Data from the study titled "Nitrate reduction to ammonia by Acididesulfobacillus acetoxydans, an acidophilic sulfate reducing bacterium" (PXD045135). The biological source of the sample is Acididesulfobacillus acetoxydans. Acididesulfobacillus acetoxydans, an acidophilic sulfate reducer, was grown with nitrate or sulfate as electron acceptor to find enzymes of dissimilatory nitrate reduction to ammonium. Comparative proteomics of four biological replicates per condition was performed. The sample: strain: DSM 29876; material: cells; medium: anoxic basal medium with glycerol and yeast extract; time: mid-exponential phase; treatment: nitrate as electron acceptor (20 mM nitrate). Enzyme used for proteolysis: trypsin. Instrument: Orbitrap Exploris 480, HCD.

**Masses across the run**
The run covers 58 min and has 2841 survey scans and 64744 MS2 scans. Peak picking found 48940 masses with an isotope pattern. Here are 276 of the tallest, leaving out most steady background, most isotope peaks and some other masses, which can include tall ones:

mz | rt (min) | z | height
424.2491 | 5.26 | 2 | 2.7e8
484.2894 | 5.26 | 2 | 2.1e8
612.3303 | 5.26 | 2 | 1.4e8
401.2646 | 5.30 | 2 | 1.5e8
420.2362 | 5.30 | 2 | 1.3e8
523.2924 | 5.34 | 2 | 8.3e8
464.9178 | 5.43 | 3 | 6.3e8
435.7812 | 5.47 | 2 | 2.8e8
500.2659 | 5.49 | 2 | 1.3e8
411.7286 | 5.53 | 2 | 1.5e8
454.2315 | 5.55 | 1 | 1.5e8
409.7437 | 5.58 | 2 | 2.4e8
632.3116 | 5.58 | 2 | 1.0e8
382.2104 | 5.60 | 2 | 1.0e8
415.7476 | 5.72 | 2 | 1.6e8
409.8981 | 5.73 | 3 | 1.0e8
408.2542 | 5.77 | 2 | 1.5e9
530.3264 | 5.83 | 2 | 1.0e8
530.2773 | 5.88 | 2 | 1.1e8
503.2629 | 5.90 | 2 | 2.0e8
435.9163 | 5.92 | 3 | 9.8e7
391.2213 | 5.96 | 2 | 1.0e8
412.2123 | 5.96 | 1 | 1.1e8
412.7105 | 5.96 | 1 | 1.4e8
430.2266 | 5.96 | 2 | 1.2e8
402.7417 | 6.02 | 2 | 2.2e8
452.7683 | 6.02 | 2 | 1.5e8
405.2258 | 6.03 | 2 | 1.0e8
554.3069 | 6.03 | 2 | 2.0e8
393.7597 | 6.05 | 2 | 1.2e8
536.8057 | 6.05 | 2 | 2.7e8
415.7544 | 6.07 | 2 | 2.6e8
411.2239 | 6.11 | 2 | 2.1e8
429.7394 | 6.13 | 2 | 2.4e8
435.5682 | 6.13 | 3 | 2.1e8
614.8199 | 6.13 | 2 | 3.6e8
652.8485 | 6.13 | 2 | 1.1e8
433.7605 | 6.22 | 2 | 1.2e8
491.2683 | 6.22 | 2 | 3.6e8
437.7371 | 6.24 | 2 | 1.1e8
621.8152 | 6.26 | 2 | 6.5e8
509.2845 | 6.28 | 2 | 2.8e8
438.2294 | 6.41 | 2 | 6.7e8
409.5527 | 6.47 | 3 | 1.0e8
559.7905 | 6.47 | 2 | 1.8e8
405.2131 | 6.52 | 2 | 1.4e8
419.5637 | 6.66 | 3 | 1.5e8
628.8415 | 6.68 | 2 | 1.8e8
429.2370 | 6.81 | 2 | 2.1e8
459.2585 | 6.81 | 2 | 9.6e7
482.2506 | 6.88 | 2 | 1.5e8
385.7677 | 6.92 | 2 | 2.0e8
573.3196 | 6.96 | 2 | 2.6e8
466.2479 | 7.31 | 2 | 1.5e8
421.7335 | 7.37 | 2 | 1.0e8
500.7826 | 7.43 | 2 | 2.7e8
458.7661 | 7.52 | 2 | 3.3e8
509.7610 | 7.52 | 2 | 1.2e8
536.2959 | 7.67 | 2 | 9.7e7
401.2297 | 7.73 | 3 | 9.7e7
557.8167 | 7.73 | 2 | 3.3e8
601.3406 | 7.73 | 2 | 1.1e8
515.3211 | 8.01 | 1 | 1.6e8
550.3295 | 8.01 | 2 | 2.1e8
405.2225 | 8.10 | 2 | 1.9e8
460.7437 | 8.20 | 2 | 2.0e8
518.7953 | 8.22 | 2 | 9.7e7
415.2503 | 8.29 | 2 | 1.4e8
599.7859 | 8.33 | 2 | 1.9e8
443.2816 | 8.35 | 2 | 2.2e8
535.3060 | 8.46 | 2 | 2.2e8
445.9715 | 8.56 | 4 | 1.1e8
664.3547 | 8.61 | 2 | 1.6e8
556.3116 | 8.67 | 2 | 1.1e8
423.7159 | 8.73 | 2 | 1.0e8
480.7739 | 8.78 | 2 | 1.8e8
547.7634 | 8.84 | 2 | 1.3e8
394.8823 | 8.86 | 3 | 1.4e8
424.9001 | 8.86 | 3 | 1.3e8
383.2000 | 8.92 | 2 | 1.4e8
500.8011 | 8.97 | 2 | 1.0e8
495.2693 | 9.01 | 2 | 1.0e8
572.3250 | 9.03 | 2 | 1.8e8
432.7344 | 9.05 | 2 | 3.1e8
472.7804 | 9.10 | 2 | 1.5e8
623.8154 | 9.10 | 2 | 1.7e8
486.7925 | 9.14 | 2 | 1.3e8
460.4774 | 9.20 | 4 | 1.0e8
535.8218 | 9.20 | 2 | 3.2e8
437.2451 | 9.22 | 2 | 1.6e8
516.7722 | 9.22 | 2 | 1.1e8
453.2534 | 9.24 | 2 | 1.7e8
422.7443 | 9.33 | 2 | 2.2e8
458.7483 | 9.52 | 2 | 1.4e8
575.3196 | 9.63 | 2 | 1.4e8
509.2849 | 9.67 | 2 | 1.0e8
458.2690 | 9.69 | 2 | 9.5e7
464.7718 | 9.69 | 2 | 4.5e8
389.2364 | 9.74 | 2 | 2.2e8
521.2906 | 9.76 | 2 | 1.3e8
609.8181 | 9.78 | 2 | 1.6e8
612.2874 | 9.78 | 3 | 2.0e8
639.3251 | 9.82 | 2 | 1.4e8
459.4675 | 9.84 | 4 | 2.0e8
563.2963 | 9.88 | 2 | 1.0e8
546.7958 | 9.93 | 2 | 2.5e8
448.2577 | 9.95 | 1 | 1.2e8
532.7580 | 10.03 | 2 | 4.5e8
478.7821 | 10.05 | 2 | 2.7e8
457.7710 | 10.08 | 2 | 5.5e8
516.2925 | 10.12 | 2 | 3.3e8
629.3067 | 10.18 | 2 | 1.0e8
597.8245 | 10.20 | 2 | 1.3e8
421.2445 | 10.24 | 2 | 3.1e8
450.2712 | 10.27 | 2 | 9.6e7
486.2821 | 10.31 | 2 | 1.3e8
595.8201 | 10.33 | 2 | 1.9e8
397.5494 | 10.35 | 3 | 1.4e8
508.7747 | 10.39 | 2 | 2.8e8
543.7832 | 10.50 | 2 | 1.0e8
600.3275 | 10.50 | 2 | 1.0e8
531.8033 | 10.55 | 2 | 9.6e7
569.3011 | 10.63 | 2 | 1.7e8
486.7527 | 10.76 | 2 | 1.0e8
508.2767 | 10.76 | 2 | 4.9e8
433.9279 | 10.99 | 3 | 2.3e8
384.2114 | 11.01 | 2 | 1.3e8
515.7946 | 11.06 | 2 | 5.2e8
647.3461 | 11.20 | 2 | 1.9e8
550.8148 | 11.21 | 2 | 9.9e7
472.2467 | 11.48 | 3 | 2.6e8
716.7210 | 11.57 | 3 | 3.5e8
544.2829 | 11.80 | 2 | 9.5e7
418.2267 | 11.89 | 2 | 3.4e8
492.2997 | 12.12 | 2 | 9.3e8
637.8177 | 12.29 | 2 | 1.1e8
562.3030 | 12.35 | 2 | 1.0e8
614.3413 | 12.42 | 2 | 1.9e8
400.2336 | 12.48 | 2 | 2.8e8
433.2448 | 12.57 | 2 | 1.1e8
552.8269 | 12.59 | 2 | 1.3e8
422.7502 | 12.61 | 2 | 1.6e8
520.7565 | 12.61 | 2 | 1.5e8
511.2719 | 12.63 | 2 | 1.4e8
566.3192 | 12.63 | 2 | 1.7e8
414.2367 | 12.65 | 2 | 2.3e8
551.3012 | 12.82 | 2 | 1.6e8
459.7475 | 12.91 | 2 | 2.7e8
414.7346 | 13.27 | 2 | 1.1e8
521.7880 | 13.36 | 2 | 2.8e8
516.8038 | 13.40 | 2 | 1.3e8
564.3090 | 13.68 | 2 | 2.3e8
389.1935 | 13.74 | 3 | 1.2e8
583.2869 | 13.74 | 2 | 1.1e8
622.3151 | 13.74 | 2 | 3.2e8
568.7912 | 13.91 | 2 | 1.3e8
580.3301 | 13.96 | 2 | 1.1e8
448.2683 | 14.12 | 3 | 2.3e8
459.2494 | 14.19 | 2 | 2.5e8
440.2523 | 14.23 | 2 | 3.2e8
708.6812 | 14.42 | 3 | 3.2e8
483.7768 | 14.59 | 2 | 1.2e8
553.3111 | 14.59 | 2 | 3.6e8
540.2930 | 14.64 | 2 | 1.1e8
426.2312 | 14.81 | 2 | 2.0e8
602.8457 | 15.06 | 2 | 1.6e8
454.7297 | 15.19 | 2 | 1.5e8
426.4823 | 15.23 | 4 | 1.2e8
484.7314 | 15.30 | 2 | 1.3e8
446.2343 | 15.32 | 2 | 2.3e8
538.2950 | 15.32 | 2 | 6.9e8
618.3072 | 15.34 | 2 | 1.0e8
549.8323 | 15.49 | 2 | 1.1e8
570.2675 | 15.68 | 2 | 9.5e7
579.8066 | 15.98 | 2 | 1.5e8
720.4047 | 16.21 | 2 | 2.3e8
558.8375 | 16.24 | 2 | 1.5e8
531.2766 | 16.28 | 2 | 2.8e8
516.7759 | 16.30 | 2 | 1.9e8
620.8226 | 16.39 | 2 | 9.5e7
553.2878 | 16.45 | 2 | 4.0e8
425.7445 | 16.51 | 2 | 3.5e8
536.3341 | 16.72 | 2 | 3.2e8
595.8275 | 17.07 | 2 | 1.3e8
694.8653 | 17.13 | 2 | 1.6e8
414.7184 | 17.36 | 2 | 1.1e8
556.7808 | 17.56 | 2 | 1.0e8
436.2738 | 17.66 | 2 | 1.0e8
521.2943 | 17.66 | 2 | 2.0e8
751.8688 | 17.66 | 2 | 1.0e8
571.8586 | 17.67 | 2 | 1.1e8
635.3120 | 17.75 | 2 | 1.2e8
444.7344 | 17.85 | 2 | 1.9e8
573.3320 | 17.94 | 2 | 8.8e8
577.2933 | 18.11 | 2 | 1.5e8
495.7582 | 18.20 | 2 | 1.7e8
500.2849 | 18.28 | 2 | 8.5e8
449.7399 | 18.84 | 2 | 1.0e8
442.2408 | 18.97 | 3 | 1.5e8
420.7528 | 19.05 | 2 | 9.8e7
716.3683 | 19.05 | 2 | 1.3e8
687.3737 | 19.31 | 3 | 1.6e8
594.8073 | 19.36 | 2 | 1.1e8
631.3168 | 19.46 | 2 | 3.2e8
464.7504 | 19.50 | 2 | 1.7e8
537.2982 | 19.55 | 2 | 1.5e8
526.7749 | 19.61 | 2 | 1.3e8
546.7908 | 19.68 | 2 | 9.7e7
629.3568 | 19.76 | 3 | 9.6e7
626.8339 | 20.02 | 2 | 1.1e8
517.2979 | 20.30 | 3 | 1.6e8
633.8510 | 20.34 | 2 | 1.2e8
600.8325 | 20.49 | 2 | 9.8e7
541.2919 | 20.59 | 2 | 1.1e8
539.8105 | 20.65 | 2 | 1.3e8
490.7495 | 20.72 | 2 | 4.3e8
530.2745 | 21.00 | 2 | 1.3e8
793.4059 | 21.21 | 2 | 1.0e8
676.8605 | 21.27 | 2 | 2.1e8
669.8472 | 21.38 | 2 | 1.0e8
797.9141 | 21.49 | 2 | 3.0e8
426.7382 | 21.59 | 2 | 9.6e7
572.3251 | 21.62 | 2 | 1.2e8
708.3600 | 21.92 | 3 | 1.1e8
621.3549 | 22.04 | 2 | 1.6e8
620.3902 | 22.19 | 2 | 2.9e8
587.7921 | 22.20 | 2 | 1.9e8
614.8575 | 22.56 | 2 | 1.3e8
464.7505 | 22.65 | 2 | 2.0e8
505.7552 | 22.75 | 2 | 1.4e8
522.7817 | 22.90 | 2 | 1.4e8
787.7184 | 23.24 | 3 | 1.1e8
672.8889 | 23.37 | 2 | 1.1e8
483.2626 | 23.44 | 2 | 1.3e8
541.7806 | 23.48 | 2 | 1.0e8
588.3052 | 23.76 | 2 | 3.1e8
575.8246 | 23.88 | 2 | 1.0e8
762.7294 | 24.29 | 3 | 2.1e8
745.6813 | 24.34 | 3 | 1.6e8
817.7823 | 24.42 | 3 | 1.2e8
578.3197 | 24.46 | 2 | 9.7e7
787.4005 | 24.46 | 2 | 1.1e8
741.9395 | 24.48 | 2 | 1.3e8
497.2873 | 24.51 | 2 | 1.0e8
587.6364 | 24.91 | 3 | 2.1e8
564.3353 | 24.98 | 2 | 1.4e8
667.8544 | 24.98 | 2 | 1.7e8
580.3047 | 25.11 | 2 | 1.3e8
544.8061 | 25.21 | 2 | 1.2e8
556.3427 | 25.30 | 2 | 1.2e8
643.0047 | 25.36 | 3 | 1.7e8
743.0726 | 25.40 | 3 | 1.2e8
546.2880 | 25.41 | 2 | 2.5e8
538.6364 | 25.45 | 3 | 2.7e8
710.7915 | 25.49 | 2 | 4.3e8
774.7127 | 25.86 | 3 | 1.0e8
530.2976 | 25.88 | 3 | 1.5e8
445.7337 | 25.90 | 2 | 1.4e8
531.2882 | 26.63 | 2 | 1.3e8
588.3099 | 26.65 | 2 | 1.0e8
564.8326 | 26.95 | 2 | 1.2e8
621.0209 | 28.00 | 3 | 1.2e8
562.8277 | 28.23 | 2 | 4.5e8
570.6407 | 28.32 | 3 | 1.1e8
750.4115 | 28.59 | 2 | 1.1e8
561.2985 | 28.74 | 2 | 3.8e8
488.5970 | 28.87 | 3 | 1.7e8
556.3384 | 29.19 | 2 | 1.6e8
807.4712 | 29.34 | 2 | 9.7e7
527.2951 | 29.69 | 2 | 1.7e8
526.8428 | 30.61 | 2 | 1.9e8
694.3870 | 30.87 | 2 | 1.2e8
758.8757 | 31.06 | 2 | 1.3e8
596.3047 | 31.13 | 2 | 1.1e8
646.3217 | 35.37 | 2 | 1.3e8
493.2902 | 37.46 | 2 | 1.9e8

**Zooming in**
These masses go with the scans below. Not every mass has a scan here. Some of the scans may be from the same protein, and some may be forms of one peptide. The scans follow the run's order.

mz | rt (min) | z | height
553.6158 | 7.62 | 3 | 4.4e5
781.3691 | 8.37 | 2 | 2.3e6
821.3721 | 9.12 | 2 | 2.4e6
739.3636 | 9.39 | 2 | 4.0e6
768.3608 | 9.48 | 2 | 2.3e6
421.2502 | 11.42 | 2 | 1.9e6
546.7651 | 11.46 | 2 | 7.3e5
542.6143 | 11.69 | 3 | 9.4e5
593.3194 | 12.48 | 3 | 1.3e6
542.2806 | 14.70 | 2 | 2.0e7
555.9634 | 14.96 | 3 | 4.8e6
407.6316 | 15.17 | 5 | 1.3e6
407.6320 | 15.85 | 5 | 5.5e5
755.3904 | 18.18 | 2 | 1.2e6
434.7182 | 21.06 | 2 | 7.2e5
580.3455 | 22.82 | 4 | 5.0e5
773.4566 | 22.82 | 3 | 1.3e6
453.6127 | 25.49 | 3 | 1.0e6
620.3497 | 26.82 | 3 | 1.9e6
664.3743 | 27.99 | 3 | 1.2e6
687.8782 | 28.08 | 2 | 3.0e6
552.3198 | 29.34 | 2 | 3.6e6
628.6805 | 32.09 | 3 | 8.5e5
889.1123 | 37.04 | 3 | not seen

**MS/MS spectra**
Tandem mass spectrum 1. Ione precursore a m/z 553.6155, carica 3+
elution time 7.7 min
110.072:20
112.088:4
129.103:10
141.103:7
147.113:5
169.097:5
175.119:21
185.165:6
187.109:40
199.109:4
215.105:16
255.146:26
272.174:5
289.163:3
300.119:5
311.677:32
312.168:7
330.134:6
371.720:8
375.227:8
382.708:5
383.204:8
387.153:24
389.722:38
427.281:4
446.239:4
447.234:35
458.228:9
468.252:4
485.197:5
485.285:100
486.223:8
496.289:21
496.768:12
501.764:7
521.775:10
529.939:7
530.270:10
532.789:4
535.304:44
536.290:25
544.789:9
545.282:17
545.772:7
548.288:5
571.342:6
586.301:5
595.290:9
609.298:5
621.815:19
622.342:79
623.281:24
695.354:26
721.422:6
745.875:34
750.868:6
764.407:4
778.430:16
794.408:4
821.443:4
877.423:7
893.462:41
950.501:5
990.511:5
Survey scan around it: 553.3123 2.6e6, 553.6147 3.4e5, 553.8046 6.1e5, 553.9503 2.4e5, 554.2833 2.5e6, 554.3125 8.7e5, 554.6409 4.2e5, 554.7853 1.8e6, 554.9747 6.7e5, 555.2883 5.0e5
Top candidate: APTFAENGEPGKERR (secure)
From: GTPase Obg (obg, A0A8S0X2Q7)
Fragment ions: imm R-NH3 = 112.09, a2 = 141.10, b2 = 169.10, y1 = 175.12, y6 2+ = 371.72, y9 2+ = 521.78, y14 3+ = 529.94, y14 3+ M+1 = 530.27, y4-NH3 = 571.34, y10 2+ = 586.30, y11 2+ = 621.82, y12 2+ = 695.35, y13 2+ = 745.88, y14 2+ = 794.41
Probable second peptide in the scan: DVDGVHPVNR [z=2] - b2 = 215.11, y2 = 289.16, b3 = 330.13, b4 = 387.15, y4 = 485.29, b5 = 486.22, y5 = 622.34, b6 = 623.28, y7 = 778.43, y8 = 893.46

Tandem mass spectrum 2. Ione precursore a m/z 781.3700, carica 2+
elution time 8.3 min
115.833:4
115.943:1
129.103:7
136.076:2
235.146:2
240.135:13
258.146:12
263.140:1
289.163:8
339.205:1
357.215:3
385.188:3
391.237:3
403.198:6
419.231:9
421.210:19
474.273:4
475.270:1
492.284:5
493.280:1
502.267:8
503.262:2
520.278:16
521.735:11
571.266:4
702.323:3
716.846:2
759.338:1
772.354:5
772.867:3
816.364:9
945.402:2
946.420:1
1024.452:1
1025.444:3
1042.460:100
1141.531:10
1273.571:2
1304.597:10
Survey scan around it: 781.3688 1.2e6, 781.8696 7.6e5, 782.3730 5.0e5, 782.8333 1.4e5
Top candidate: EKYVPEGGPSGGDGGR (secure)
From: GTPase Obg (obg, A0A8S0X2Q7)
Fragment ions: imm Y = 136.08, int YV-CO = 235.15, b2-H2O = 240.14, b2 = 258.15, int YV = 263.14, y3 = 289.16, int KYV = 391.24, b3-H2O = 403.20, b3 = 421.21, a4 = 492.28, b4-H2O = 502.27, b4 = 520.28, y12 2+ = 521.74, y13 2+ = 571.27, y8 = 702.32, y15 2+ = 716.85, y9 = 759.34, p-H2O 2+ = 772.35, p-NH3 2+ = 772.87, y10 = 816.36, y11 = 945.40, y12-H2O = 1024.45, y12-NH3 = 1025.44, y12 = 1042.46, y13 = 1141.53, b13 = 1273.57, y14 = 1304.60

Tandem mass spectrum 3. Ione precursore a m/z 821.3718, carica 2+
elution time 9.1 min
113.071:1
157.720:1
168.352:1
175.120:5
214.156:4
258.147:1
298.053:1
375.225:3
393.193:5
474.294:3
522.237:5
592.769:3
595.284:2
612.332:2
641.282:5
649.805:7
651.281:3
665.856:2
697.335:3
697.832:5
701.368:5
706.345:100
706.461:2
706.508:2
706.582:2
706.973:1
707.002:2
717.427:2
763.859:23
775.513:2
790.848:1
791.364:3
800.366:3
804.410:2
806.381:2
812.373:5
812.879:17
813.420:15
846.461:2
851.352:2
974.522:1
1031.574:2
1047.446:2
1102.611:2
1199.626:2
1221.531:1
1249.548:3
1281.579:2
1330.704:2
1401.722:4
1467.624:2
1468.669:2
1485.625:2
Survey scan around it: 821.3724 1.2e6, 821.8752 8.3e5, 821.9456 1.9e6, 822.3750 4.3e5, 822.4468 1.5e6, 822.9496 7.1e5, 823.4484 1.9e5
Top candidate: DDLPHGRAEEESMR (secure)
From: L-aspartate oxidase (DEACI_0555, A0A8S0WVX0)
Fragment ions: y1 = 175.12, y3 = 393.19, y4 = 522.24, y10-NH3 2+ = 592.77, y11-NH3 2+ = 641.28, y11 2+ = 649.81, y5 = 651.28, y12-H2O 2+ = 697.34, y12-NH3 2+ = 697.83, y12 2+ = 706.35, y13 2+ = 763.86, p-H2O 2+ = 812.37, y7 = 851.35, y9-NH3 = 1047.45, b11 = 1249.55, y11-NH3 = 1281.58, b13 = 1467.62
Probable second peptide in the scan: QIANNAGKEGSVVVEK [z=2] - y3 = 375.23, y4 = 474.29, y8 = 846.46, y10 = 1031.57, y11 = 1102.61, y13 = 1330.70

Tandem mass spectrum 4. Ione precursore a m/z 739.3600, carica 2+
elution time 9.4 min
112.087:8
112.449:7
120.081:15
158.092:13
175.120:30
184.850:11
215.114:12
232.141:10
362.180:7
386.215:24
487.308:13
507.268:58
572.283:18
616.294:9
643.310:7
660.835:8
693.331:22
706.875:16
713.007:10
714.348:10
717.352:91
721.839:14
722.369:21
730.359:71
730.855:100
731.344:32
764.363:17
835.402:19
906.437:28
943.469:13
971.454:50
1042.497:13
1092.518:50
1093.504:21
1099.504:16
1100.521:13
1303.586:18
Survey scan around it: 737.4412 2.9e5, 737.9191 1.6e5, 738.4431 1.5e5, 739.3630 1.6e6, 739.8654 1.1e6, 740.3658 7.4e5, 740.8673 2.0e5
Top candidate: TGARGEAAAGEAGFGR (probable)
From: L-aspartate oxidase (DEACI_0555, A0A8S0WVX0)
Fragment ions: imm R-NH3 = 112.09, imm F = 120.08, y1-NH3 = 158.09, y1 = 175.12, y2-NH3 = 215.11, y2 = 232.14, y3-NH3 = 362.18, b4 = 386.22, y5 = 507.27, b6 = 572.28, y13-NH3 2+ = 616.29, b7 = 643.31, y7 = 693.33, b8 = 714.35, p-H2O 2+ = 730.36, p-NH3 2+ = 730.86, y8 = 764.36, y9 = 835.40, y10 = 906.44, b11 = 971.45, b12 = 1042.50, y12 = 1092.52, b13 = 1099.50, b15 = 1303.59

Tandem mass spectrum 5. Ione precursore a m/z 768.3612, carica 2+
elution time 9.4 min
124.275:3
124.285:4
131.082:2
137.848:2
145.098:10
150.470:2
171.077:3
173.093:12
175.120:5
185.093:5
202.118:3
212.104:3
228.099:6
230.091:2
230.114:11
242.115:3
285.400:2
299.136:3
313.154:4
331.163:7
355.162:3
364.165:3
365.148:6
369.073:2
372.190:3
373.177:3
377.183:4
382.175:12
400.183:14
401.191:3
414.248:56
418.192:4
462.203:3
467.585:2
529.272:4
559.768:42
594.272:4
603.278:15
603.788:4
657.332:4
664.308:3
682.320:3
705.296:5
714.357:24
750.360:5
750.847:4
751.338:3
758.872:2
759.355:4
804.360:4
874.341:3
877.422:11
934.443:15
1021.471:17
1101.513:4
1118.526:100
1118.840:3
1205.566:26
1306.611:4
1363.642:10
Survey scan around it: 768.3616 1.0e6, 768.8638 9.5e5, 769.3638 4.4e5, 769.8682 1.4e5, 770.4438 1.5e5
Top candidate: TAGTSPSGYGQDPAAR (secure)
From: Bifunctional enzyme IspD/IspF (ispDF, A0A8S0W1W6)
Fragment ions: a2 = 145.10, b2 = 173.09, y1 = 175.12, int SP = 185.09, a3 = 202.12, b3-H2O = 212.10, b3 = 230.11, int PSG = 242.12, b4-H2O = 313.15, b4 = 331.16, int DPAA = 355.16, int SGYG = 365.15, int TSPS = 373.18, b5-H2O = 400.18, y4 = 414.25, b5 = 418.19, int PSGYG = 462.20, y5 = 529.27, y11 2+ = 559.77, y12-H2O 2+ = 594.27, y12 2+ = 603.28, y6 = 657.33, y14 2+ = 682.32, y7 = 714.36, p-H2O 2+ = 759.36, b9-H2O = 804.36, y8 = 877.42, y9 = 934.44, y10 = 1021.47, y11-NH3 = 1101.51, y11 = 1118.53, y12 = 1205.57, y13 = 1306.61, y14 = 1363.64

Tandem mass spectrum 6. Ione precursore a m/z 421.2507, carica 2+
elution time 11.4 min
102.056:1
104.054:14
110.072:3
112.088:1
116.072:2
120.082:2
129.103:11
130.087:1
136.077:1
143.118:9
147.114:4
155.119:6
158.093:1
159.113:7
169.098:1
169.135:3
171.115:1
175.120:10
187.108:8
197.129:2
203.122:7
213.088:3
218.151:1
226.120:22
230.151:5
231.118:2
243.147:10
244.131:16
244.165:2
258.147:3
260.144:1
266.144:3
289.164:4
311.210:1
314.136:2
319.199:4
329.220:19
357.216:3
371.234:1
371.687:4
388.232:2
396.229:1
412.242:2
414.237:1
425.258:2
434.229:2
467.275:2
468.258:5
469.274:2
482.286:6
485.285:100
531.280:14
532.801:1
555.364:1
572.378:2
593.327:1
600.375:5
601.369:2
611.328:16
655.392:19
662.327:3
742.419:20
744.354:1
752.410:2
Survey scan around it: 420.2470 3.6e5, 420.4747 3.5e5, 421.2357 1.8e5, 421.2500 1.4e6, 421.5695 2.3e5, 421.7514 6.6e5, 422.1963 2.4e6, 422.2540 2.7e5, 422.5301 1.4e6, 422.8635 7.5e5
Top candidate: VSGIPVGGR (secure)
From: Bifunctional enzyme IspD/IspF (ispDF, A0A8S0W1W6)
Fragment ions: imm R-NH3 = 112.09, int GI-CO = 143.12, y1-NH3 = 158.09, a2 = 159.11, b2-H2O = 169.10, int PV-CO = 169.14, int GI = 171.12, y1 = 175.12, b2 = 187.11, int PV = 197.13, b3-H2O = 226.12, y5 2+ = 243.15, b3 = 244.13, int SGI = 258.15, y3 = 289.16, a4 = 329.22, b4 = 357.22, y4 = 388.23, p-H2O 2+ = 412.24, y5-NH3 = 468.26, y5 = 485.29, y7 = 655.39, y8 = 742.42
Probable second peptide in the scan: TKSGIIMPDTAK [z=3] - y1 = 147.11, y2 = 218.15, b2 = 230.15, y3 = 319.20, y4 = 434.23, y5 = 531.28, b6 = 600.38

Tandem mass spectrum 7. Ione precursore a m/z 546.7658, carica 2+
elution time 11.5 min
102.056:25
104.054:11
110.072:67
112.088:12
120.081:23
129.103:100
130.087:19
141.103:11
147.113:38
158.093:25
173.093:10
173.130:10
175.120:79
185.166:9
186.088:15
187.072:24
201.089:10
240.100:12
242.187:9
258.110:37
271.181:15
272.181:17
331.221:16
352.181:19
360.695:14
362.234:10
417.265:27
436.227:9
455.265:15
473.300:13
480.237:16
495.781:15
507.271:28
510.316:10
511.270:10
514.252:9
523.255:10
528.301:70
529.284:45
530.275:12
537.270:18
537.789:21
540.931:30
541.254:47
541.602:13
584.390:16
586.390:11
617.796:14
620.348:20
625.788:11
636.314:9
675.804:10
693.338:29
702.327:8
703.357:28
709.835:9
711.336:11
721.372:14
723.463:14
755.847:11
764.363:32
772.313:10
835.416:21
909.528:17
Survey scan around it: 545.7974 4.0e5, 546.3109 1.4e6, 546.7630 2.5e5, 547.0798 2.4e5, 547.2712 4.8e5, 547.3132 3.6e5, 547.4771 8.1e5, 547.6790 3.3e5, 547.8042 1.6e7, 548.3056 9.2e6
Relative to scan 4, the neutral mass is about 385.19 Da lighter. The peaks in common include scan 4's y1, y5, y7, y8 and y9.
Top candidate: GEAAAGEAGFGR (probable)
From: L-aspartate oxidase (DEACI_0555, A0A8S0WVX0)
Fragment ions: imm E = 102.06, imm R-NH3 = 112.09, imm F = 120.08, y1-NH3 = 158.09, y1 = 175.12, b2 = 187.07, b3-H2O = 240.10, b3 = 258.11, y4 = 436.23, y5 = 507.27, y6 = 636.31, y7 = 693.34, y8 = 764.36, y9 = 835.42

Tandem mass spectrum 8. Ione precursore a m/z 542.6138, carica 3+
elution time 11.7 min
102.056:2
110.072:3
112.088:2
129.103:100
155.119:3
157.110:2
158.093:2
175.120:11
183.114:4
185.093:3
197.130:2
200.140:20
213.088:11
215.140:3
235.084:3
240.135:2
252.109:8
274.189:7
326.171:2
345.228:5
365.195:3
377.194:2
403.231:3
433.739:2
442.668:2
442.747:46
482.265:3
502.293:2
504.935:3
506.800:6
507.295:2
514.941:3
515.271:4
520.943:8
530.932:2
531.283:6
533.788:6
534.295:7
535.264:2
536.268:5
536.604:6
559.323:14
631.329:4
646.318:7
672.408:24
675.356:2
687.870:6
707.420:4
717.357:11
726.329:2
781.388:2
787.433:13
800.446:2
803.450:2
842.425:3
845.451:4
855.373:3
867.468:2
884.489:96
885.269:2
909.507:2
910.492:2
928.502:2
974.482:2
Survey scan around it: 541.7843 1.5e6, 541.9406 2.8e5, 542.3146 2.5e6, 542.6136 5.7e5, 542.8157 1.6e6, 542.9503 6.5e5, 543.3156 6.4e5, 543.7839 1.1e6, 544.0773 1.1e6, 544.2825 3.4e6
Top candidate: NHLSTVEKADADGLR (secure)
From: Translation initiation factor IF-2 (infB, A0A8S0W4N6)
Fragment ions: imm E = 102.06, imm H = 110.07, imm R-NH3 = 112.09, y1-H2O = 157.11, y1-NH3 = 158.09, y1 = 175.12, b2-NH3 = 235.08, b2 = 252.11, y3 = 345.23, b3 = 365.20, y5 = 531.28, b5-H2O = 535.26, p-H2O 3+ = 536.60, y12 2+ = 631.33, y6 = 646.32, y13 2+ = 687.87, y7 = 717.36, b7 = 781.39, y8 = 845.45, y9 = 974.48
Probable second peptide in the scan: AKPDLGVEVR [z=2] - b2 = 200.14, y2 = 274.19, y3 = 403.23, y5 = 559.32, y6 = 672.41, y7 = 787.43, y8 = 884.49, b9 = 909.51

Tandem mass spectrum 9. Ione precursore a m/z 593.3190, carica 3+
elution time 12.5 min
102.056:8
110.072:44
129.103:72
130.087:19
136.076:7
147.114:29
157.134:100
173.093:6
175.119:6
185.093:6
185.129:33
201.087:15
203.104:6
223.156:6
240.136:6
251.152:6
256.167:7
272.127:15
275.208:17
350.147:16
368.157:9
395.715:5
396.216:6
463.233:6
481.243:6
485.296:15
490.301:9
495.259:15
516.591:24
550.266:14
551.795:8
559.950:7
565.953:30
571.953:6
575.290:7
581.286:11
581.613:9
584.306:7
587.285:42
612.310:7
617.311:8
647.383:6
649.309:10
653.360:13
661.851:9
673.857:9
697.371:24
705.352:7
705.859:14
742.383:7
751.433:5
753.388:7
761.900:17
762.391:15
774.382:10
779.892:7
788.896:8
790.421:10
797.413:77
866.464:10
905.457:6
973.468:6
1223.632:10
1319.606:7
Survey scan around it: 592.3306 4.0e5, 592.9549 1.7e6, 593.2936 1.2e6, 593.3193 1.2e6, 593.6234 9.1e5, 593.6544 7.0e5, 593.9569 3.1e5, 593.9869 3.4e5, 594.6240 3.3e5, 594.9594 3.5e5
Top candidate: AIAEAVDNKDAEYIKK (secure)
From: Methyltetrahydrofolate:corrinoid/iron-sulfur protein methyltransferase (DEACI_1617, A0A8S0XDE0)
Fragment ions: imm E = 102.06, y1-H2O = 129.10, y1-NH3 = 130.09, imm Y = 136.08, y1 = 147.11, a2 = 157.13, b2 = 185.13, b3 = 256.17, int AEA = 272.13, y2 = 275.21, y10 2+ = 612.31, y11 2+ = 661.85, y12 2+ = 697.37, y6 = 751.43, y13-NH3 2+ = 753.39, y13 2+ = 761.90, y14-NH3 2+ = 788.90, y14 2+ = 797.41, y7 = 866.46, y10 = 1223.63
Probable second peptide in the scan: ETHLM(ox)MLDHYSQKK [z=3] - b3 = 368.16, b4 = 481.24, y4 = 490.30, y5 = 653.36, y6 = 790.42

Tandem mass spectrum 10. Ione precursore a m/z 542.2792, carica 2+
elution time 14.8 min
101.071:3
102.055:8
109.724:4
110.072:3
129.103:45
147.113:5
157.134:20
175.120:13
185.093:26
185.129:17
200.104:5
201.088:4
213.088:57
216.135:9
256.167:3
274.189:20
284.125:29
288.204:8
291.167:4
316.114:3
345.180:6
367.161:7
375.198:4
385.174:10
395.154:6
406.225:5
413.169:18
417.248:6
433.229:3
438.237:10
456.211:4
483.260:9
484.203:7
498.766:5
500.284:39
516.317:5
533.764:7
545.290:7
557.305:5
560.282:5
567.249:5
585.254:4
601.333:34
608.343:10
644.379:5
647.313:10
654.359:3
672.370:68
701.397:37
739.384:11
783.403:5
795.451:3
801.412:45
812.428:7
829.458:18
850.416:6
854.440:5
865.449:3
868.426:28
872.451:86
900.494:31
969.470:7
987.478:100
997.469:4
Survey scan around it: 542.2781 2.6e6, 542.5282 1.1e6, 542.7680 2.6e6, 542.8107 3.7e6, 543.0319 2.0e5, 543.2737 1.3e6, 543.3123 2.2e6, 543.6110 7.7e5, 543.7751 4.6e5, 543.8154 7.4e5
Top candidate: SKEMGIFGSK (probable)
From: Macro domain protein (DEACI_0411, A0A8S0Y1V8)
Fragment ions: imm E = 102.06, y1-H2O = 129.10, y1 = 147.11, b2 = 216.14, y3 = 291.17, b3 = 345.18, y4 = 438.24, y9 2+ = 498.77, p-NH3 2+ = 533.76, y6 = 608.34, y7 = 739.38, b8 = 850.42, y8 = 868.43
Probable second peptide in the scan: ALAQGQVELR [z=2] - y1 = 175.12, b2 = 185.13, b3 = 256.17, y2 = 288.20, y3 = 417.25, y4 = 516.32, y5 = 644.38, y6 = 701.40, y7 = 829.46, y8 = 900.49

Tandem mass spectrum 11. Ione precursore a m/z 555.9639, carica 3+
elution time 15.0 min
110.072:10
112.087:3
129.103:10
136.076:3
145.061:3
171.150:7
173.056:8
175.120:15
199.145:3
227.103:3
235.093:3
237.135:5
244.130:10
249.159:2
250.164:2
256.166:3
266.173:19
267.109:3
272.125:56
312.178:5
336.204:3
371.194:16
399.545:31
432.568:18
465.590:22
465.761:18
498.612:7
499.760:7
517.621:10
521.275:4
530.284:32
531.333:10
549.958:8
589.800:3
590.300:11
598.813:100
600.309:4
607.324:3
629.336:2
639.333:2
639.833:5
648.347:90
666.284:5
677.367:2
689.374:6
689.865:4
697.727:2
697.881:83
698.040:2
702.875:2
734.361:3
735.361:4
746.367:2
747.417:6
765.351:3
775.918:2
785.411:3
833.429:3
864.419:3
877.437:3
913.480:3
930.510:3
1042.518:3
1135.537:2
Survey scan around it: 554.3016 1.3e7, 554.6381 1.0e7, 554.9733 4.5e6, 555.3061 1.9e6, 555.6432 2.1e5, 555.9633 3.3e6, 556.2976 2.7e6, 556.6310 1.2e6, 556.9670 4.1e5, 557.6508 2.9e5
Top candidate: DGVVVHEGNIDSLRR (secure)
From: Translation initiation factor IF-2 (infB, A0A8S0W4N6)
Fragment ions: imm H = 110.07, imm R-NH3 = 112.09, a2 = 145.06, int VV-CO = 171.15, b2 = 173.06, y1 = 175.12, int VV = 199.15, int VH = 237.14, a3 = 244.13, int GVV = 256.17, y4 2+ = 266.17, int HE = 267.11, b3 = 272.13, int VVH = 336.20, b4 = 371.19, y12 3+ = 465.59, y8 2+ = 465.76, y13 3+ = 498.61, y14 3+ = 517.62, y9-H2O 2+ = 521.28, y9 2+ = 530.28, p-H2O 3+ = 549.96, y10-NH3 2+ = 590.30, y10 2+ = 598.81, b6 = 607.32, y5-NH3 = 629.34, y11-NH3 2+ = 639.83, y11 2+ = 648.35, y12-NH3 2+ = 689.37, y12 2+ = 697.88, y13 2+ = 747.42, y8-NH3 = 913.48, y8 = 930.51, b11 = 1135.54

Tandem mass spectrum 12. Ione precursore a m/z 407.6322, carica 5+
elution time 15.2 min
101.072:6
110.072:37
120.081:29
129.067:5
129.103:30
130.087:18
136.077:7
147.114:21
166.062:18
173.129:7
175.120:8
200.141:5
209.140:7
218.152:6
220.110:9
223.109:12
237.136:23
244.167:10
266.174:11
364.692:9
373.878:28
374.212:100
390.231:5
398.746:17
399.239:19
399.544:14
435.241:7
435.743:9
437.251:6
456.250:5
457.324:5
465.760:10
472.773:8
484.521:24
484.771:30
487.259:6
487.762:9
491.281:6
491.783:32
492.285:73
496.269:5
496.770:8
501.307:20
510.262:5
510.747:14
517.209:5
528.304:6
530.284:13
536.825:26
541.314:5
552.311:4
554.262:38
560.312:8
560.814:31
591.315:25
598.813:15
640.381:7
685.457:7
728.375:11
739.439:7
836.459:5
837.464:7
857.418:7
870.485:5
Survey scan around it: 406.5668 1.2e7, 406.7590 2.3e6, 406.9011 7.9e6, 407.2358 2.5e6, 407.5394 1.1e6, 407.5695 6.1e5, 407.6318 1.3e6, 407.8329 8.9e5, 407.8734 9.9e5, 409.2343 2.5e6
Relative to scan 11, this peptide measures about 368.25 Da heavier. The peaks in common include that scan's y1, y4 2+, y8 2+, y9 2+ and y10 2+. Moved by the same mass: that scan's b2 to 541.31 (b5 here), b3 to 640.38 (b6 here).
Top candidate: VIRDGVVVHEGNIDSLRR (probable)
From: Translation initiation factor IF-2 (infB, A0A8S0W4N6)
Fragment ions: imm H = 110.07, y1 = 175.12, y4 2+ = 266.17, y10 3+ = 399.54, y7 2+ = 437.25, y8 2+ = 465.76, y9 2+ = 530.28, b5 = 541.31, y10 2+ = 598.81, b6 = 640.38

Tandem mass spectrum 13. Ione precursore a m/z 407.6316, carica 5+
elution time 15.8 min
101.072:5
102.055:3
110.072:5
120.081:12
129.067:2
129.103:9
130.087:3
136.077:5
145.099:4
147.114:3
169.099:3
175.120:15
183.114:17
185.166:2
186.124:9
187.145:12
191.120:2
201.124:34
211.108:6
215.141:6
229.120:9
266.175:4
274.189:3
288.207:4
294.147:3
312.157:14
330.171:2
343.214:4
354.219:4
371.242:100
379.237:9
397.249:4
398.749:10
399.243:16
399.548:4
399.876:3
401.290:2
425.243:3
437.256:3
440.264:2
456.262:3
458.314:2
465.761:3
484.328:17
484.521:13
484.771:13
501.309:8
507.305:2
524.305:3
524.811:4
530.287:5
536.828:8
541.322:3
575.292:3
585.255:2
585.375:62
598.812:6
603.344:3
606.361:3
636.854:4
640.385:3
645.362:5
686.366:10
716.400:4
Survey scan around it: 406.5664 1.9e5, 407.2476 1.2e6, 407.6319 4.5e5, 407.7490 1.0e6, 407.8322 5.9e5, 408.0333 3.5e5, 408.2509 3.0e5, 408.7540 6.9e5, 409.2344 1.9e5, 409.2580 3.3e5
Same precursor as scan 12. Recurring here: that scan's b6, y1, y4 2+, y7 2+, y8 2+, y9 2+, y10 2+ and y10 3+.
Top candidate: VIRDGVVVHEGNIDSLRR (probable)
From: Translation initiation factor IF-2 (infB, A0A8S0W4N6)
Fragment ions: imm E = 102.06, imm H = 110.07, y1 = 175.12, a2 = 185.17, y4 2+ = 266.18, y10 3+ = 399.55, y7 2+ = 437.26, y8 2+ = 465.76, y9 2+ = 530.29, b5 = 541.32, y10 2+ = 598.81, b6 = 640.39, b13-NH3 2+ = 686.37
Probable second peptide in the scan: EVTLPVR [z=2] - b2 = 229.12, y2 = 274.19, b3 = 330.17, y3 = 371.24, y4 = 484.33, y5 = 585.38

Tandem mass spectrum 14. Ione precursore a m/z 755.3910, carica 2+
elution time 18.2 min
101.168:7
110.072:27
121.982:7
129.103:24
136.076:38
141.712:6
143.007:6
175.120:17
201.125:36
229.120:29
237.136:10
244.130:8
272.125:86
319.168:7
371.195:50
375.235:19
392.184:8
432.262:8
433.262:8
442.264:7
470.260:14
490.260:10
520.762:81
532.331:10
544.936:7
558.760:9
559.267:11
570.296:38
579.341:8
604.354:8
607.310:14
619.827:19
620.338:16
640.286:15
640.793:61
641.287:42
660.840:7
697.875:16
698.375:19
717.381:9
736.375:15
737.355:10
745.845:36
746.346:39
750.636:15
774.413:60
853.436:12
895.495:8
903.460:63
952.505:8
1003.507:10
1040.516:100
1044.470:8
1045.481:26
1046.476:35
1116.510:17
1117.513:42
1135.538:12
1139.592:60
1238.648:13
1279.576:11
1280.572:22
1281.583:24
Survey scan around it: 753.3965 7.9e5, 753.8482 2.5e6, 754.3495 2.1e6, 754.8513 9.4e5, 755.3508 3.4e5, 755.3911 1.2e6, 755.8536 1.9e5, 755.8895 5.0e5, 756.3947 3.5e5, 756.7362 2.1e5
Against scan 11, the neutral mass is about 156.10 Da lighter. The peaks in common include scan 11's b3, b4, b6, b11 and y1. Moved by the same mass, divided by the ion's charge: that scan's y8 to 774.41 (y7 here), y10 2+ to 520.76 (y9 2+ here), y11 2+ to 570.30 (y10 2+ here), y12 2+ to 619.83 (y11 2+ here).
Top candidate: DGVVVHEGNIDSLR (secure)
From: Translation initiation factor IF-2 (infB, A0A8S0W4N6)
Fragment ions: imm H = 110.07, y1 = 175.12, int SL = 201.13, int ID = 229.12, int VH = 237.14, a3 = 244.13, b3 = 272.13, b4 = 371.20, y3 = 375.24, a5 = 442.26, b5 = 470.26, y4 = 490.26, y9 2+ = 520.76, b11-H2O 2+ = 559.27, y10 2+ = 570.30, b6 = 607.31, y11 2+ = 619.83, y12-NH3 2+ = 660.84, y13 2+ = 697.88, y13 2+ M+1 = 698.38, y6 = 717.38, b7 = 736.38, y7 = 774.41, y8 = 903.46, y9 = 1040.52, b11-H2O = 1117.51, b11 = 1135.54, y10 = 1139.59, y11 = 1238.65

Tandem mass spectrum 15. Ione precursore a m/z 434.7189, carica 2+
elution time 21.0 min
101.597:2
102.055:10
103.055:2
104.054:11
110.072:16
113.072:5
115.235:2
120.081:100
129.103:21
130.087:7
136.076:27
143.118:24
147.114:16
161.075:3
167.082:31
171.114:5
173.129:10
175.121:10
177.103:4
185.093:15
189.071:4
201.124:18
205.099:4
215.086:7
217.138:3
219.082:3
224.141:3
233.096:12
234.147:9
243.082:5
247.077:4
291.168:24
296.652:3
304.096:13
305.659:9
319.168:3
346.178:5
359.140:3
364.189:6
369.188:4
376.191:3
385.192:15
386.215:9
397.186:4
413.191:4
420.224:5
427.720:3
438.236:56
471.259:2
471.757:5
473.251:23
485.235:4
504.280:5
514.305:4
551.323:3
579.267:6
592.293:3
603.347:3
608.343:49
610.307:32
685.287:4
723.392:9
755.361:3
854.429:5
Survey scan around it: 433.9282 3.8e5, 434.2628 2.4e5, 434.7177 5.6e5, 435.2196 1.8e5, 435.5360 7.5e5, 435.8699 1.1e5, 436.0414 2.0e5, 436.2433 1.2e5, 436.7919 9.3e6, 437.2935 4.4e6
Against scan 10, the neutral mass is about 215.12 Da lighter. Shared peaks include scan 10's y1, y3, y4 and y6.
Top candidate: EMGIFGSK (secure)
From: Macro domain protein (DEACI_0411, A0A8S0Y1V8)
Fragment ions: a1 = 102.06, imm M = 104.05, imm F = 120.08, y1-H2O = 129.10, y1-NH3 = 130.09, int GI-CO = 143.12, y1 = 147.11, int MG-CO = 161.08, int GI = 171.11, int MG = 189.07, a2 = 233.10, y2 = 234.15, b2-H2O = 243.08, y3 = 291.17, b4-H2O = 413.19, y4-H2O = 420.22, y4 = 438.24, y5 = 551.32, y6 = 608.34
Probable second peptide in the scan: FGMDMIHSPNR [z=3] - y1 = 175.12, b2 = 205.10, y3 = 386.22, y4 = 473.25, y5 = 610.31, y6 = 723.39

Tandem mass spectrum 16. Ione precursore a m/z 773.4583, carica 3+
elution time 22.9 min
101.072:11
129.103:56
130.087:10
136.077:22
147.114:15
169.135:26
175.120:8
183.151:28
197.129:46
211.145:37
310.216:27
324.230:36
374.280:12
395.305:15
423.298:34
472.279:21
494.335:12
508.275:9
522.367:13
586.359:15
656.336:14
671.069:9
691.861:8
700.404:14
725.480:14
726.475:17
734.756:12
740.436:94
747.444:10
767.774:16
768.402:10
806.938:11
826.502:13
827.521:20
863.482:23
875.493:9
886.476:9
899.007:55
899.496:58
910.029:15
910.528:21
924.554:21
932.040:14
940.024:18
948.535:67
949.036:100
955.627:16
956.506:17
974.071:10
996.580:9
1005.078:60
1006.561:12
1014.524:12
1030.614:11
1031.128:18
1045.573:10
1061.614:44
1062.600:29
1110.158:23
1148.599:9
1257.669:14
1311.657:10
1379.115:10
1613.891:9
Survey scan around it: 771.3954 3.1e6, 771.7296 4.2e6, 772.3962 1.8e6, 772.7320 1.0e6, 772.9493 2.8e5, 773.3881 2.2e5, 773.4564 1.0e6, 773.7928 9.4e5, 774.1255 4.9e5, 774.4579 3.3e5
Top candidate: VPIIVAINKIDKENANPDKVK (secure)
From: Translation initiation factor IF-2 (infB, A0A8S0W4N6)
Fragment ions: y1-H2O = 129.10, y1-NH3 = 130.09, y1 = 147.11, a2 = 169.14, b2 = 197.13, b3 = 310.22, int PII = 324.23, y3 = 374.28, a4 = 395.31, b4 = 423.30, y4-NH3 = 472.28, int PIIVA = 494.34, b5 = 522.37, y5 = 586.36, y6 = 700.40, y20 3+ = 740.44, p-NH3 3+ = 767.77, y14 2+ = 806.94, y15 2+ = 863.48, y16 2+ = 899.01, y17-NH3 2+ = 940.02, y17 2+ = 948.54, y17 2+ M+1 = 949.04, y18 2+ = 1005.08, y9 = 1014.52, y19 2+ = 1061.61, y20 2+ = 1110.16

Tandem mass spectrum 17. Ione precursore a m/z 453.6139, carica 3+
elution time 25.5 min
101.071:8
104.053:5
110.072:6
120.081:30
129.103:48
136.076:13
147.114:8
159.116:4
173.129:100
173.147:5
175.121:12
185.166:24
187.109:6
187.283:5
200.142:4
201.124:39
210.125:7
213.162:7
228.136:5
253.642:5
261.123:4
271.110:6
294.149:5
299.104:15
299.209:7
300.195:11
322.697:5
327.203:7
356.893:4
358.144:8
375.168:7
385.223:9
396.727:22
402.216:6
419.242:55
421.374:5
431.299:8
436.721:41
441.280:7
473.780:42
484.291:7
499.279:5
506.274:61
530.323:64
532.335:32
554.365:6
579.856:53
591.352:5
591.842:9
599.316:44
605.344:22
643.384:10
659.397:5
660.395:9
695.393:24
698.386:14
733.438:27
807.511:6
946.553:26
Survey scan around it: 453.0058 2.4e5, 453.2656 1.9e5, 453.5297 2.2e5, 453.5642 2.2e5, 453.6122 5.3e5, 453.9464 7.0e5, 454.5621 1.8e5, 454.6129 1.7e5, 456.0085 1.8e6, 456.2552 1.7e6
Top candidate: SLVLGGVKVPYAR (secure)
From: Bifunctional enzyme IspD/IspF (ispDF, A0A8S0W1W6)
Fragment ions: imm Y = 136.08, a2 = 173.13, y1 = 175.12, int LV-CO = 185.17, b2 = 201.12, int LV = 213.16, int LGG = 228.14, y4 2+ = 253.64, int PY = 261.12, b3 = 300.20, int VLGG = 327.20, y9 2+ = 473.78, y4 = 506.27, y10 2+ = 530.32, y11 2+ = 579.86, y5 = 605.34, y6 = 733.44, y9 = 946.55

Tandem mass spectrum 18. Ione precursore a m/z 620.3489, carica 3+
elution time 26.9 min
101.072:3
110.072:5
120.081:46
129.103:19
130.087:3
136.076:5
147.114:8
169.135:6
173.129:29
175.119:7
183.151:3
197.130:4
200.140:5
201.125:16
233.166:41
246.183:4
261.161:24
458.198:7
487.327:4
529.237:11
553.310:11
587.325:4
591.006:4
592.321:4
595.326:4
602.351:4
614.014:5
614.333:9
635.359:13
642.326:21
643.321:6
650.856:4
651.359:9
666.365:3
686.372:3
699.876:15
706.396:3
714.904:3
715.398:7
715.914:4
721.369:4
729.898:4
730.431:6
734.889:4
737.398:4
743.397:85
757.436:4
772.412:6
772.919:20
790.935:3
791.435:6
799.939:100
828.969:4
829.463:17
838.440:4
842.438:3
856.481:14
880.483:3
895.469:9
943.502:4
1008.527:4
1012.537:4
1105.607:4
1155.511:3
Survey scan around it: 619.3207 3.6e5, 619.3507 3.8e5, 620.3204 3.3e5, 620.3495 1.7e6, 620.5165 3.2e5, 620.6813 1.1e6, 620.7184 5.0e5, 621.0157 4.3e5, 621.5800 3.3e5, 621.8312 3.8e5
Top candidate: FLISEAVRGEGGQLINR (secure)
From: L-aspartate oxidase (DEACI_0555, A0A8S0WVX0)
Fragment ions: imm Q = 101.07, imm F = 120.08, int IS-CO = 173.13, y1 = 175.12, int IS = 201.13, a2 = 233.17, b2 = 261.16, y12 2+ = 635.36, y13 2+ = 699.88, y14-NH3 2+ = 734.89, y14 2+ = 743.40, y7 = 757.44, y15-H2O 2+ = 790.94, y15-H2O 2+ M+1 = 791.44, y15 2+ = 799.94, y16 2+ = 856.48, y9 = 943.50
Probable second peptide in the scan: REGDALPVSAFSGREDGTFPLGTAAYEKR [z=5] - b5 = 529.24, y4 = 595.33, b6 = 642.33, y5 = 666.37, y6 = 737.40, y8 = 895.47, y10 = 1105.61

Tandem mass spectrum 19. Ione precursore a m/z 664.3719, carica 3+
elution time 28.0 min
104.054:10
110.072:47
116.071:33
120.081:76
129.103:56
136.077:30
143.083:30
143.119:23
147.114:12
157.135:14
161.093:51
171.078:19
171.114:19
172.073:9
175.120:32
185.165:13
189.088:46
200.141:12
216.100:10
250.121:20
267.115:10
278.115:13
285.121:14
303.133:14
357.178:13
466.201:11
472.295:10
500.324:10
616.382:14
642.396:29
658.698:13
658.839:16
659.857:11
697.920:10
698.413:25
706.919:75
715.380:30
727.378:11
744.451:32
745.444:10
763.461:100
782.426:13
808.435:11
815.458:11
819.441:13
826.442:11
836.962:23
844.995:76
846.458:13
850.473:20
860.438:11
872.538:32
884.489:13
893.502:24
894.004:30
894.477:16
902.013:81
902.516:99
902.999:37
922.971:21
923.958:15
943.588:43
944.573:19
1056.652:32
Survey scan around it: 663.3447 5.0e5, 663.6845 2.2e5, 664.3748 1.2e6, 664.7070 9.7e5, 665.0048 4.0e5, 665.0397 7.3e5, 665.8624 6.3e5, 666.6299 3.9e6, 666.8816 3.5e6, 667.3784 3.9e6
Top candidate: STNYLENLLAKQEAIKR (secure)
From: Aminotransferase class IV (DEACI_1826, A0A8S0VWS3)
Fragment ions: imm Y = 136.08, a2 = 161.09, b2-H2O = 171.08, y1 = 175.12, b2 = 189.09, y3-NH3 2+ = 200.14, int TN = 216.10, int NY-CO = 250.12, int NY = 278.12, b3-H2O = 285.12, b3 = 303.13, int LEN = 357.18, b4 = 466.20, y8 2+ = 472.30, y5 = 616.38, y11 2+ = 642.40, p-NH3 3+ = 658.70, y12-H2O 2+ = 697.92, y12-NH3 2+ = 698.41, y12 2+ = 706.92, y6 = 744.45, y13 2+ = 763.46, y14 2+ = 845.00, y7 = 872.54, y15-NH3 2+ = 893.50, y15-NH3 2+ M+1 = 894.00, y15 2+ = 902.01, y15 2+ M+1 = 902.52, y8 = 943.59, y9 = 1056.65

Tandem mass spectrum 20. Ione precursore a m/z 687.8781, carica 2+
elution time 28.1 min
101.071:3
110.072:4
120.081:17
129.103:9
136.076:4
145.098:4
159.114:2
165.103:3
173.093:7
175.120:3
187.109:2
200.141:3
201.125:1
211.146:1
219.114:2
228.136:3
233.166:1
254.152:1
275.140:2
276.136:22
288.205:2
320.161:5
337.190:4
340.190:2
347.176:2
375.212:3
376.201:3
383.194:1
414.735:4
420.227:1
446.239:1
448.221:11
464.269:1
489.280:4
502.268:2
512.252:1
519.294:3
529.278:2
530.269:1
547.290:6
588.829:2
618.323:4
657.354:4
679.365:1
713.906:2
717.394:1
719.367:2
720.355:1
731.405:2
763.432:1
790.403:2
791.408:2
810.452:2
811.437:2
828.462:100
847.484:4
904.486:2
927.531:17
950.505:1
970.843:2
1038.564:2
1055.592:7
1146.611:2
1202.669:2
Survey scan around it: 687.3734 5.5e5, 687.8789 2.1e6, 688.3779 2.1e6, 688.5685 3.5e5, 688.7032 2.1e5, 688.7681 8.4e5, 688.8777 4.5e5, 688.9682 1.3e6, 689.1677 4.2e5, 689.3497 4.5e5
Top candidate: TAFQVPIEISNR (secure)
From: Phosphate propanoyltransferase (DEACI_2860, A0A8S0XYH7)
Fragment ions: imm Q = 101.07, imm F = 120.08, a2 = 145.10, b2 = 173.09, y1 = 175.12, int QV-CO = 200.14, int IS = 201.13, int PI = 211.15, int AF = 219.11, int QV = 228.14, int FQ = 276.14, b3 = 320.16, int PIE = 340.19, int AFQ = 347.18, y7 2+ = 414.74, a4 = 420.23, int AFQV = 446.24, b4 = 448.22, y8 2+ = 464.27, y4 = 489.28, y9-H2O 2+ = 519.29, b5-H2O = 529.28, b5-NH3 = 530.27, b5 = 547.29, y5 = 618.32, p-NH3 2+ = 679.37, y6 = 731.41, y7-H2O = 810.45, y7-NH3 = 811.44, y7 = 828.46, y8 = 927.53, y9-NH3 = 1038.56, y9 = 1055.59, y10 = 1202.67

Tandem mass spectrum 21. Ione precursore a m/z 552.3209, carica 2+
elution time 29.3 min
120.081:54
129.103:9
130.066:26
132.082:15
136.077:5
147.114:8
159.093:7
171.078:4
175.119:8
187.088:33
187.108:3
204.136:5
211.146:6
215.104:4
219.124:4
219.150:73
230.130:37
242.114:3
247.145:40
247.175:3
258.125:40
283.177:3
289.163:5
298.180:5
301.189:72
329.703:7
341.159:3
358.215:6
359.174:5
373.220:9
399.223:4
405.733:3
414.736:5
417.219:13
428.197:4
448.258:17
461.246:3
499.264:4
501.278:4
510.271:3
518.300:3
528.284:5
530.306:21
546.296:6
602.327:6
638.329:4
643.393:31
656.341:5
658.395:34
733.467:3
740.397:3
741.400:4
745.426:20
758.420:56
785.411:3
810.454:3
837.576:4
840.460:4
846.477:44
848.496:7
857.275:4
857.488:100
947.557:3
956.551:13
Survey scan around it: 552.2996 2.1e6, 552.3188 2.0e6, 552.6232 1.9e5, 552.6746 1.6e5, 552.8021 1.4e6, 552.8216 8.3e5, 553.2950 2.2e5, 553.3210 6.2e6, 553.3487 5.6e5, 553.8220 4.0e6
Top candidate: FVVDLLQNR (secure)
From: L-aspartate oxidase (DEACI_0555, A0A8S0WVX0)
Fragment ions: imm F = 120.08, y1 = 175.12, int VD-CO = 187.11, int VD = 215.10, a2 = 219.15, b2 = 247.15, y2 = 289.16, y3 = 417.22, b4 = 461.25, y4 = 530.31, y5 = 643.39, y6-NH3 = 741.40, y6 = 758.42, y7-NH3 = 840.46, y7 = 857.49, y8 = 956.55
Probable second peptide in the scan: AWTSPLFPGK [z=2] - y1 = 147.11, y2 = 204.14, b2 = 258.13, y3 = 301.19, b3 = 359.17, y4 = 448.26, b6 = 656.34, y6 = 658.40, y7 = 745.43, y8 = 846.48

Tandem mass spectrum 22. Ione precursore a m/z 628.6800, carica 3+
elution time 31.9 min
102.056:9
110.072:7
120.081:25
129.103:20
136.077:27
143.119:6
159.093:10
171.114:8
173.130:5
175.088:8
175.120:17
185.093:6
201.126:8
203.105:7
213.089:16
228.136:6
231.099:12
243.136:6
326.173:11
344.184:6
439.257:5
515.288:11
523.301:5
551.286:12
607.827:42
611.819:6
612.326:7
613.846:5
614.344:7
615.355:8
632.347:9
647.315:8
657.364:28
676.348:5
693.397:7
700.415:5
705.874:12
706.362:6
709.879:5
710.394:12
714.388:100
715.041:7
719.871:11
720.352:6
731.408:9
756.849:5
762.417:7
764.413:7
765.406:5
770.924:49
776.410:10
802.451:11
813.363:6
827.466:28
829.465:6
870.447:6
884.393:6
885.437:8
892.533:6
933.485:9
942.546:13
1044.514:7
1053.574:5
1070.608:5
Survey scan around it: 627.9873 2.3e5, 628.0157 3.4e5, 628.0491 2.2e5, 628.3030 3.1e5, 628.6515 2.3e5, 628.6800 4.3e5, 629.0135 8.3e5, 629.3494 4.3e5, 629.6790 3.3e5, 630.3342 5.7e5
Top candidate: ETLINVLNASVDRHFR (secure)
From: Coat F domain (DEACI_0529, A0A8S0XVG3)
Fragment ions: a1 = 102.06, imm H = 110.07, imm F = 120.08, y1 = 175.12, a2 = 203.11, b2-H2O = 213.09, int IN = 228.14, b2 = 231.10, b3-H2O = 326.17, b3 = 344.18, b4-H2O = 439.26, y9 2+ = 551.29, y10 2+ = 607.83, y4 = 615.36, y11 2+ = 657.36, y12-NH3 2+ = 705.87, y12 2+ = 714.39, y13-NH3 2+ = 762.42, y13 2+ = 770.92, y14 2+ = 827.47
Probable second peptide in the scan: AHNFDEVALGYTEEMAVEEAKR [z=4] - y6 = 731.41, y7 = 802.45, b7 = 813.36, b8 = 884.39, y8 = 933.49

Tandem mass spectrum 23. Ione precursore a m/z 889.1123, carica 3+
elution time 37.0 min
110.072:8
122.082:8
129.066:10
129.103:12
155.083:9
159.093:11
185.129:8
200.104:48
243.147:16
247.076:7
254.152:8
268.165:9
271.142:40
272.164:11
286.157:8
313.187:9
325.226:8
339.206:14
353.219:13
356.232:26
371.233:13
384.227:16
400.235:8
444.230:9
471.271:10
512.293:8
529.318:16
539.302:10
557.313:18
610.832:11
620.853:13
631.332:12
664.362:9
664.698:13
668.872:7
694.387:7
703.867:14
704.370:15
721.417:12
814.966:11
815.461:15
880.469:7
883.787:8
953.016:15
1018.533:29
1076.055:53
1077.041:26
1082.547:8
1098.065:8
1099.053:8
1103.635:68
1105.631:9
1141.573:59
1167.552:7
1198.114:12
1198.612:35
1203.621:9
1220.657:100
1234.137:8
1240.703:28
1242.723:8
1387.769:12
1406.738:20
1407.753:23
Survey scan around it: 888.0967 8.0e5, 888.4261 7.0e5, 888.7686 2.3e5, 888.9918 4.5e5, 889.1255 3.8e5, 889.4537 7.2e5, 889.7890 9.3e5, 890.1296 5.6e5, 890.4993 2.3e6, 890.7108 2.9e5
Top candidate: AGAALMDMEFLQFHPTAIHLAGAPR (probable)
From: L-aspartate oxidase (DEACI_0555, A0A8S0WVX0)
Fragment ions: imm H = 110.07, b2 = 129.07, int AL = 185.13, b3 = 200.10, a4 = 243.15, int MD = 247.08, b4 = 271.14, int GAAL = 313.19, a5 = 356.23, b5 = 384.23, y4 = 400.24, y5 = 471.27, y12 2+ = 620.85, y13 2+ = 694.39, y7 = 721.42, y15 2+ = 814.97, y15 2+ M+1 = 815.46, y17 2+ = 953.02, y18 2+ = 1018.53, y19 2+ = 1076.06, y11 = 1103.64, y20 2+ = 1141.57, y21 2+ = 1198.11, y12 = 1240.70, y13 = 1387.77
Probable second peptide in the scan: LGTVWPEFTNTVLATK [z=2] - b3 = 272.16, b4 = 371.23, b5 = 557.31, y11 = 1220.66, y12 = 1406.74

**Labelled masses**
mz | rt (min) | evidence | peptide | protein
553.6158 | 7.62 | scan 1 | APTFAENGEPGKERR | obg
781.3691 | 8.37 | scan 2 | EKYVPEGGPSGGDGGR | obg
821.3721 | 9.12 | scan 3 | DDLPHGRAEEESMR | L-aspartate oxidase (A0A8S0WVX0)
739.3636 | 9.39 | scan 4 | TGARGEAAAGEAGFGR | L-aspartate oxidase (A0A8S0WVX0)
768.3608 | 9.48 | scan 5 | TAGTSPSGYGQDPAAR | ispDF
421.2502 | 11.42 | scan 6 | VSGIPVGGR | ispDF
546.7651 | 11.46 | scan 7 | GEAAAGEAGFGR | L-aspartate oxidase (A0A8S0WVX0)
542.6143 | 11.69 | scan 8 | NHLSTVEKADADGLR | infB
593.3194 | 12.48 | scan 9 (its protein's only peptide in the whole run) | AIAEAVDNKDAEYIKK | Methyltetrahydrofolate:corrinoid/iron-sulfur protein methyltransferase (A0A8S0XDE0) (rests on one peptide)
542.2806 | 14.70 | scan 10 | SKEMGIFGSK | Macro domain protein (A0A8S0Y1V8)
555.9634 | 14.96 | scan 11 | DGVVVHEGNIDSLRR | infB
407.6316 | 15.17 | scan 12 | VIRDGVVVHEGNIDSLRR | infB
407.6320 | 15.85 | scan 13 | VIRDGVVVHEGNIDSLRR | infB
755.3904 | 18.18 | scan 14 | DGVVVHEGNIDSLR | infB
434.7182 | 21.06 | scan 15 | EMGIFGSK | Macro domain protein (A0A8S0Y1V8)
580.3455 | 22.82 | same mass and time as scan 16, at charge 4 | VPIIVAINKIDKENANPDKVK | infB
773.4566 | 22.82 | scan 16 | VPIIVAINKIDKENANPDKVK | infB
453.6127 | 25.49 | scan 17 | SLVLGGVKVPYAR | ispDF
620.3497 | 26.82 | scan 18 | FLISEAVRGEGGQLINR | L-aspartate oxidase (A0A8S0WVX0)
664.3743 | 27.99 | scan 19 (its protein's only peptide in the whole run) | STNYLENLLAKQEAIKR | Aminotransferase class IV (A0A8S0VWS3) (rests on one peptide)
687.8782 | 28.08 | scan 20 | TAFQVPIEISNR | Phosphate propanoyltransferase (A0A8S0XYH7)
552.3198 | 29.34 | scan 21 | FVVDLLQNR | L-aspartate oxidase (A0A8S0WVX0)
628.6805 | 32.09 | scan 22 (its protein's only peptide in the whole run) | ETLINVLNASVDRHFR | Coat F domain (A0A8S0XVG3) (rests on one peptide)
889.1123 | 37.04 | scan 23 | AGAALMDMEFLQFHPTAIHLAGAPR | L-aspartate oxidase (A0A8S0WVX0)

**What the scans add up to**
- Scans 1 and 2: 2 peptides of GTPase Obg (obg, A0A8S0X2Q7). These scans cover residues 25-40 and 136-150 of its 425 residues.
- Scans 3, 4, 7, 18, 21 and 23: 6 peptides of L-aspartate oxidase (DEACI_0555, A0A8S0WVX0). These scans cover residues 166-174, 230-271, 418-433 and 439-452 of its 556 residues.
- Scans 5, 6 and 17: 3 peptides of Bifunctional enzyme IspD/IspF (ispDF, A0A8S0W1W6). These scans cover residues 74-82, 251-266 and 325-337 of its 477 residues.
- Scans 8, 11, 12, 13, 14 and 16: 5 peptides of Translation initiation factor IF-2 (infB, A0A8S0W4N6). These scans cover residues 33-47, 650-670 and 989-1006 of its 1048 residues.
- Scans 10 and 15: 2 peptides of Macro domain protein (DEACI_0411, A0A8S0Y1V8). These scans cover residues 2-11 of its 183 residues.